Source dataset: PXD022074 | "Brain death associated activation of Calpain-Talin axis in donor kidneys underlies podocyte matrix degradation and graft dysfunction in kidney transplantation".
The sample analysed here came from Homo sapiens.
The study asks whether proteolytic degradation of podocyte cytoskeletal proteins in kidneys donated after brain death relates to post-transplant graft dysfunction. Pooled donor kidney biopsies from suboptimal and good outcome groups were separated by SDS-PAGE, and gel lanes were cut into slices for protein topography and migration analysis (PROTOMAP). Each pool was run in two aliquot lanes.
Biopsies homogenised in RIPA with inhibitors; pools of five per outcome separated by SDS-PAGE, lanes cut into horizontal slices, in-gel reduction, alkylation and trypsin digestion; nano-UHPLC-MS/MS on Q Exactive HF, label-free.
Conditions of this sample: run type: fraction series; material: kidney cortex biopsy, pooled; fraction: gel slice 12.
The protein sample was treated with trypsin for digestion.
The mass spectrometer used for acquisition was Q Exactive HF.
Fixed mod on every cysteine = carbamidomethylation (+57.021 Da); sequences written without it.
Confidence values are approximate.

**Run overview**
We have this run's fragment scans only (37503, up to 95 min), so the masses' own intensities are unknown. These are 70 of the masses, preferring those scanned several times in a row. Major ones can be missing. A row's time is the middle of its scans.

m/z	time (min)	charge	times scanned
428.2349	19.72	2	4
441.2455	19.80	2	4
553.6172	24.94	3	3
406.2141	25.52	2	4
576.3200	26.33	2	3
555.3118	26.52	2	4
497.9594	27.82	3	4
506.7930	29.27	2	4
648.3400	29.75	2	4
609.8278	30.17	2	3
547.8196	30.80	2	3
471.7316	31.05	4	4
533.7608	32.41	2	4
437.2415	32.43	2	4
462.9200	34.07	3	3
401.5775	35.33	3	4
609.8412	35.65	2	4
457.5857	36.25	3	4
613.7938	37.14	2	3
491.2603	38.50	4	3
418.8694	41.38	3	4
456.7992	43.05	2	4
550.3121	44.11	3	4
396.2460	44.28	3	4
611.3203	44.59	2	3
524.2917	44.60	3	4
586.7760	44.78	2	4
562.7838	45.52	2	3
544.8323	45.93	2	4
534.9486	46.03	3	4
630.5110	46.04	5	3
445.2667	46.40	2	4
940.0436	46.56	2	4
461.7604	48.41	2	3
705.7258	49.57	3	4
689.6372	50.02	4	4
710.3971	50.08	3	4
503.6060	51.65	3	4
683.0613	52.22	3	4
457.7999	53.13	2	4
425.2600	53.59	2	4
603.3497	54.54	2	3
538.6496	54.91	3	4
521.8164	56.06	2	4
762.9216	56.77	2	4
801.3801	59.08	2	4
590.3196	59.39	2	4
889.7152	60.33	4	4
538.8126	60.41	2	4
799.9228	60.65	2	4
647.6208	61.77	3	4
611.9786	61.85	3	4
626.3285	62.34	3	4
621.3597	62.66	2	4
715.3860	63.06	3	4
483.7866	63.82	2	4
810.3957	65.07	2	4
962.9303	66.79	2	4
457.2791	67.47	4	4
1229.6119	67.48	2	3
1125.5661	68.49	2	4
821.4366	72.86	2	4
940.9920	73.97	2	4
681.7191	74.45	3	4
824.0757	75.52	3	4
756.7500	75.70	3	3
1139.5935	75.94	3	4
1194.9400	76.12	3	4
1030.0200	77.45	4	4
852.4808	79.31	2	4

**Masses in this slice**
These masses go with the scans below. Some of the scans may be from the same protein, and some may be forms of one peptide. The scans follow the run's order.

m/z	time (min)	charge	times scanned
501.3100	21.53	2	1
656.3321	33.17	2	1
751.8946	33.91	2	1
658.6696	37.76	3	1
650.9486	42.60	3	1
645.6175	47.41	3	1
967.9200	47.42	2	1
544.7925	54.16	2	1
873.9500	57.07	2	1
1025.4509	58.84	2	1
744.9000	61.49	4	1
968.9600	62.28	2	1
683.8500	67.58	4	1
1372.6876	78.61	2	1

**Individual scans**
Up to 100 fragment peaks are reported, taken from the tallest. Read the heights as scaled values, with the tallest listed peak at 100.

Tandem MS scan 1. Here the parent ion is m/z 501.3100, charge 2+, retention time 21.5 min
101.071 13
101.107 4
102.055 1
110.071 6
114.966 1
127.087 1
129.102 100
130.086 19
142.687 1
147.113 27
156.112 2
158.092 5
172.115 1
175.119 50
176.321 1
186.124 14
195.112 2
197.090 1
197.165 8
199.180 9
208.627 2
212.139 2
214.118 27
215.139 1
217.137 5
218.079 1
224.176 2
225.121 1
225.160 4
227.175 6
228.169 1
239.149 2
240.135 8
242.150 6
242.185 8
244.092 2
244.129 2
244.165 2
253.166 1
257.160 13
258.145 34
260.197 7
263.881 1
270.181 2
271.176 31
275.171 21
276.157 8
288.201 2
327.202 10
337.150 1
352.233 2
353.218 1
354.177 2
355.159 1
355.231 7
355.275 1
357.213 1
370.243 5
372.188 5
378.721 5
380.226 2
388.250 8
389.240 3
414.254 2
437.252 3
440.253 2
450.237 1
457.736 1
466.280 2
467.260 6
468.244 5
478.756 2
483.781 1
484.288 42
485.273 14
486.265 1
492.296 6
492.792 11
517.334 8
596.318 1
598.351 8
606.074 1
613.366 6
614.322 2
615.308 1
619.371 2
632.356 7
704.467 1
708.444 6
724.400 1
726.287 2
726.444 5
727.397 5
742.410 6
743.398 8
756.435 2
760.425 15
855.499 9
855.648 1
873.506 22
Ion assignments:
mz,ion
101.071,imm Q
101.107,a1
102.055,imm E
129.102,y1-H2O
130.086,y1-NH3
147.113,y1
239.149,b2-H2O
240.135,b2-NH3
257.160,b2
258.145,y2-H2O
276.157,y2
352.233,b3-H2O
353.218,b3-NH3
370.243,b3
389.240,y3
486.265,int RSIE
492.296,precursor-H2O^2
492.792,precursor-NH3^2
613.366,b5
708.444,b6-H2O
855.499,b7
873.506,y7
Possible identities:
1. KQLRSIEK - 95%
Source protein: Coiled-coil domain-containing protein 86 (CCDC86, Q9H6F5)

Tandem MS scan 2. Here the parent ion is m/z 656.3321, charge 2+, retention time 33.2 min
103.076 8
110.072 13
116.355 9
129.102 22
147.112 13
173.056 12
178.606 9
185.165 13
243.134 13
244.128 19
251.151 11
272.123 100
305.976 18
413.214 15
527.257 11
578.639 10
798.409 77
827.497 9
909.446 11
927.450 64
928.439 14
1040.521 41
Ion assignments:
mz,ion
110.072,imm H
129.102,y1-H2O
147.112,y1
173.056,b2
243.134,int IE
244.128,a3
272.123,b3
413.214,y3
527.257,y4
798.409,y7
909.446,y8-H2O
927.450,y8
Possible identities:
1. DGVIEASINHEK - 99%
Source protein: 26S proteasome non-ATPase regulatory subunit 3 (PSMD3, O43242)

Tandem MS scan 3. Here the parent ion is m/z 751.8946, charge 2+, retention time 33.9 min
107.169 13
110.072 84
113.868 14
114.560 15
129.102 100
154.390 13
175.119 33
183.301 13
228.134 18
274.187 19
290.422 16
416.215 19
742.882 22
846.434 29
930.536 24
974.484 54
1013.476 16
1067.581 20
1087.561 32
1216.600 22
Ion assignments:
mz,ion
175.119,y1
274.187,y2
416.215,b4
742.882,precursor-H2O^2
846.434,y7
974.484,y8
1087.561,y9
1216.600,y10
Possible identities:
1. ASKELQSVEQEVR - 99%
Source protein: FAST kinase domain-containing protein 4 (TBRG4, Q969Z0)

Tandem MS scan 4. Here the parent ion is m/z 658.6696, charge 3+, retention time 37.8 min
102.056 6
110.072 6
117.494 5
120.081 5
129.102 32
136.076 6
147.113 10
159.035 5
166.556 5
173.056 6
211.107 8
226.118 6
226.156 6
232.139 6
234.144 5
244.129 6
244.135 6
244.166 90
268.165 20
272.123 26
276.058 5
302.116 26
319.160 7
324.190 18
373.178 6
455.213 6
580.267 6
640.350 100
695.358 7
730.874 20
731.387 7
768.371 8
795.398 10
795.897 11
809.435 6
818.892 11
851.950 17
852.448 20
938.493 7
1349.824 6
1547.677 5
Compared with scan 2, the neutral mass is about 662.34 Da heavier. Shared peaks include scan 2's b2, b3 and y1.
Ion assignments:
mz,ion
102.056,imm E
110.072,imm H
129.102,y1-H2O
136.076,imm Y
147.113,y1
173.056,b2
234.144,y2
244.129,a3
272.123,b3
695.358,y12^2
730.874,y13^2
795.398,y14^2
795.897,y14^2 iso1
851.950,y15^2
852.448,y15^2 iso1
938.493,y8
Possible identities:
1. DGVIEASINHEKGYVQSK - 90%
Source protein: 26S proteasome non-ATPase regulatory subunit 3 (PSMD3, O43242)

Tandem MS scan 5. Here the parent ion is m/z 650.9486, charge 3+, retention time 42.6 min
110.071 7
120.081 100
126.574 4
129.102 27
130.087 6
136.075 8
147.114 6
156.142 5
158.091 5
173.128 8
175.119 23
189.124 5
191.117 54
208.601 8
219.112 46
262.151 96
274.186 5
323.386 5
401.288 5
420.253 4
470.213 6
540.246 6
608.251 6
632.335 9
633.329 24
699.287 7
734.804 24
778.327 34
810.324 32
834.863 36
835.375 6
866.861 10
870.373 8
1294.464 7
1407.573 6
Ion assignments:
mz,ion
120.081,imm F
136.075,imm Y
158.091,y1-NH3
175.119,y1
191.117,a2
219.112,b2
262.151,y2
470.213,y7^2
540.246,y4
608.251,y9^2
778.327,y13-CH4SO^2
810.324,y13^2
834.863,y14-CH4SO^2
866.861,y14^2
Possible identities:
1. FALSAMDM[+15.9949]EQRDYDSR - 75%
2. FALSAM[+15.9949]DMEQRDYDSR - 15%
Source protein: Glutaminase kidney isoform, mitochondrial (GLS, O94925)

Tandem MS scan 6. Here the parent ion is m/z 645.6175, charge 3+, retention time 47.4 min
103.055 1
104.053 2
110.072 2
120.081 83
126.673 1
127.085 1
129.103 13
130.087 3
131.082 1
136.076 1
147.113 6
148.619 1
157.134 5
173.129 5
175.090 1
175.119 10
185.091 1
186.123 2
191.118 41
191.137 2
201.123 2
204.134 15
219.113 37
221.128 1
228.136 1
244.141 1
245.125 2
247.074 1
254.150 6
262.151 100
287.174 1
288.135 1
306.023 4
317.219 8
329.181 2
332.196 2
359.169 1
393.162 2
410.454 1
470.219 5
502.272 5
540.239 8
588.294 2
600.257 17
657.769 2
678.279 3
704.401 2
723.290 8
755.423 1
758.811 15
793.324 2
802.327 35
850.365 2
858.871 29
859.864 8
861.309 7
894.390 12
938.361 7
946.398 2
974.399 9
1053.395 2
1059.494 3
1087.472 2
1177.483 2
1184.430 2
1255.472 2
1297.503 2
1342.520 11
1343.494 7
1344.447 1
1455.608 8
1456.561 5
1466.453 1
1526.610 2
Ion assignments:
mz,ion
104.053,imm M
120.081,imm F
136.076,imm Y
173.129,int LS-CO
175.119,y1
191.118,a2
201.123,int LS
219.113,b2
244.141,y2-H2O
245.125,y2-NH3
247.074,int MD
262.151,y2
332.196,b3
359.169,y3-H2O
470.219,y7^2
540.239,y4
600.257,y9^2
657.769,y10^2
723.290,y11^2
758.811,y12^2
793.324,y13-H2O^2
802.327,y13^2
850.365,y14-NH3^2
858.871,y14^2
894.390,y15^2
1297.503,y10-NH3
Possible identities:
1. FALSAMDMEQRDYDSR - 99%
Source protein: Glutaminase kidney isoform, mitochondrial (GLS, O94925)

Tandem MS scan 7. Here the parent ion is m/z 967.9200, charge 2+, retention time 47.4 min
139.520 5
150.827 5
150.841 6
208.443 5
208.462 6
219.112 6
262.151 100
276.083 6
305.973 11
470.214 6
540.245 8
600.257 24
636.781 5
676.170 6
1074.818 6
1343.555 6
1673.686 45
The same neutral mass as scan 6, in a different charge state and at about the same time. The peaks in common include scan 6's b2, y2, y4 and y9^2.
Ion assignments:
mz,ion
219.112,b2
262.151,y2
540.245,y4
600.257,y9^2
1673.686,b14
Possible identities:
1. FALSAMDMEQRDYDSR - 90%
Source protein: Glutaminase kidney isoform, mitochondrial (GLS, O94925)

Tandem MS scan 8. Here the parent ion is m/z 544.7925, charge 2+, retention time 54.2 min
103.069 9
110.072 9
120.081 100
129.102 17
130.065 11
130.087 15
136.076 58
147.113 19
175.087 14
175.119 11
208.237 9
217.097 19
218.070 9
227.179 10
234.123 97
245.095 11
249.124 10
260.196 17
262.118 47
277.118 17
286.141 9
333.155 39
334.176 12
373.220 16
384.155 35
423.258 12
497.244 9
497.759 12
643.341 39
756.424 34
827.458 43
Ion assignments:
mz,ion
120.081,imm F
129.102,y1-H2O
130.087,y1-NH3
136.076,imm Y
147.113,y1
234.123,a2
245.095,b2-NH3
260.196,y2
262.118,b2
333.155,b3
334.176,int IGY
384.155,int GYY
423.258,y3
643.341,y5
756.424,y6
827.458,y7
Possible identities:
1. NFAIGYYLK - 99%
Source protein: Glutaminase kidney isoform, mitochondrial (GLS, O94925)

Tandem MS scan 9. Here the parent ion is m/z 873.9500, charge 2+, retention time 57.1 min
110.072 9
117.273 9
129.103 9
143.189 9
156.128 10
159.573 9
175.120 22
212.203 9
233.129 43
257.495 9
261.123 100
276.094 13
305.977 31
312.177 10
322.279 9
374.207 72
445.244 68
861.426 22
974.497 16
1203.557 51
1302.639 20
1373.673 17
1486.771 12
Ion assignments:
mz,ion
110.072,imm H
175.120,y1
233.129,a2
261.123,b2
312.177,y2
374.207,b3
445.244,b4
861.426,y7
974.497,y8
1203.557,y10
1302.639,y11
1373.673,y12
1486.771,y13
Possible identities:
1. [+26.0157]-YAIAVNDLGTEYVHR - 90%
Source protein: Glutaminase kidney isoform, mitochondrial (GLS, O94925)

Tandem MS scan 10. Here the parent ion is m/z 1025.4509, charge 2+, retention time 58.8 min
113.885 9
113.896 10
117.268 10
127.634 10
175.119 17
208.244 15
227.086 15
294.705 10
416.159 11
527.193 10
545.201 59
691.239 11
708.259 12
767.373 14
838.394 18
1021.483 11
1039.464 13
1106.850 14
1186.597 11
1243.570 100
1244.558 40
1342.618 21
Ion assignments:
mz,ion
175.119,y1
227.086,b2-H2O
416.159,b4
527.193,b5-H2O
545.201,b5
691.239,b6-NH3
708.259,b6
767.373,y6
838.394,y7
1021.483,y9-H2O
1039.464,y9
1243.570,y11
1342.618,y12
Possible identities:
1. [+26.0157]-M[+15.9949]AGNEYVGFSNATFQSER - 35%
2. none of these - 65%
Source protein: Glutaminase kidney isoform, mitochondrial (GLS, O94925), if the peptide is right

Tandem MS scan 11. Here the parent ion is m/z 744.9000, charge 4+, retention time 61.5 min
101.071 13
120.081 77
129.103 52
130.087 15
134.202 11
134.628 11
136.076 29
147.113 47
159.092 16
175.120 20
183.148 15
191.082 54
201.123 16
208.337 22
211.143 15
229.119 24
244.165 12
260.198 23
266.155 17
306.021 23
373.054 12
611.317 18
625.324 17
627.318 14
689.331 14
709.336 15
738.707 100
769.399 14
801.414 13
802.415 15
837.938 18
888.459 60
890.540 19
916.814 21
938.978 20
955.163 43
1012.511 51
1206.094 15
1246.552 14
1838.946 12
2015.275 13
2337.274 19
Ion assignments: nothing assigned
Possible identities: unidentified

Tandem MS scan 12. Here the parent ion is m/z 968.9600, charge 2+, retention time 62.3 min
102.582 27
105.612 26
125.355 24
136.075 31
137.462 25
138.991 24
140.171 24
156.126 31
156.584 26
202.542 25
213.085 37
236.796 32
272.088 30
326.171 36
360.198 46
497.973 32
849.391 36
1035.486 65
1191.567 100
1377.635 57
Ion assignments: nothing assigned
Possible identities: not identified

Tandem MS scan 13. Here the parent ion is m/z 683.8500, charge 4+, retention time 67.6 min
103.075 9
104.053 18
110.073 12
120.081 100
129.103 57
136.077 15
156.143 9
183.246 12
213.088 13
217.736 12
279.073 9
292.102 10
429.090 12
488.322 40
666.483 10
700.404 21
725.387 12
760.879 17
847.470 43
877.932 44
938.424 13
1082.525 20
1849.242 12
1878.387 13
Ion assignments:
mz,ion
104.053,imm M
110.073,imm H
120.081,imm F
129.103,y1-H2O
136.077,imm Y
213.088,int PD
488.322,b4
700.404,b6
725.387,y6
760.879,y13^2
847.470,b7
877.932,y15^2
1082.525,y9
Possible identities:
1. KFVIPDFMSFTSHIDELYESAKK - 90%
Source protein: Glutaminase kidney isoform, mitochondrial (GLS, O94925)

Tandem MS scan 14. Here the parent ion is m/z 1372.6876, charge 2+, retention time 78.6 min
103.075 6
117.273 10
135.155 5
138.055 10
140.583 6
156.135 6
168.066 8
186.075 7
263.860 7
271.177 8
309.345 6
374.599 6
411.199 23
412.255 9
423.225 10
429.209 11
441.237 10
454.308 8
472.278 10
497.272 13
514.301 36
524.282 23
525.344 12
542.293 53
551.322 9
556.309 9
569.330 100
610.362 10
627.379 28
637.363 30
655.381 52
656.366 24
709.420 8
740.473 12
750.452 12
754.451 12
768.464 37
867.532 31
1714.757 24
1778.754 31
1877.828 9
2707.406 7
Ion assignments:
mz,ion
411.199,b6-H2O
423.225,int PPLD
429.209,b6
472.278,y4
514.301,a7
524.282,b7-H2O
542.293,b7
551.322,y5-H2O
569.330,y5
627.379,a8
637.363,b8-H2O
655.381,b8
656.366,y6
740.473,a9
750.452,b9-H2O
768.464,b9
867.532,b10
1778.754,y15
1877.828,y16
Possible identities:
1. SGVAGGILLVVPNVM[+15.9949]GMMCWSPPLDK - 35%
2. SGVAGGILLVVPNVMGMM[+15.9949]CWSPPLDK - 25%
3. SGVAGGILLVVPNVMGM[+15.9949]MCWSPPLDK - 25%
Source protein: Glutaminase kidney isoform, mitochondrial (GLS, O94925)

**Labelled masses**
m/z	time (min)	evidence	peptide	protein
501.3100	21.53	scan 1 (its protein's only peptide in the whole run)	KQLRSIEK	CCDC86 (rests on one peptide)
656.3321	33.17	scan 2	DGVIEASINHEK	PSMD3
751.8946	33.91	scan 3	ASKELQSVEQEVR	TBRG4
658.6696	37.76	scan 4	DGVIEASINHEKGYVQSK	PSMD3
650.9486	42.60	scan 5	FALSAMDM[+15.9949]EQRDYDSR (site uncertain)	GLS
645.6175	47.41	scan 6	FALSAMDMEQRDYDSR	GLS
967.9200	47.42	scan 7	FALSAMDMEQRDYDSR	GLS
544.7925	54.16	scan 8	NFAIGYYLK	GLS
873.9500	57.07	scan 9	[+26.0157]-YAIAVNDLGTEYVHR	GLS
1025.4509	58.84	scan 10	[+26.0157]-M[+15.9949]AGNEYVGFSNATFQSER (only a guess)	GLS, if the peptide is right
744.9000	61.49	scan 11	no label	-
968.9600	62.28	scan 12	no label	-
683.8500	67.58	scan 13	KFVIPDFMSFTSHIDELYESAKK	GLS
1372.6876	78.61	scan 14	SGVAGGILLVVPNVM[+15.9949]GMMCWSPPLDK (site uncertain)	GLS

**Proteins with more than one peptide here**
- Scans 2 and 4: 2 peptides of 26S proteasome non-ATPase regulatory subunit 3 (PSMD3, O43242). These scans cover residues 444-461 of its 534 residues.
- Scans 5, 6, 7, 8, 9, 13 and 14: 5 peptides of Glutaminase kidney isoform, mitochondrial (GLS, O94925). These scans cover residues 218-240, 293-307, 388-396, 482-507 and 572-587 of its 669 residues. Scan 10 may belong here too.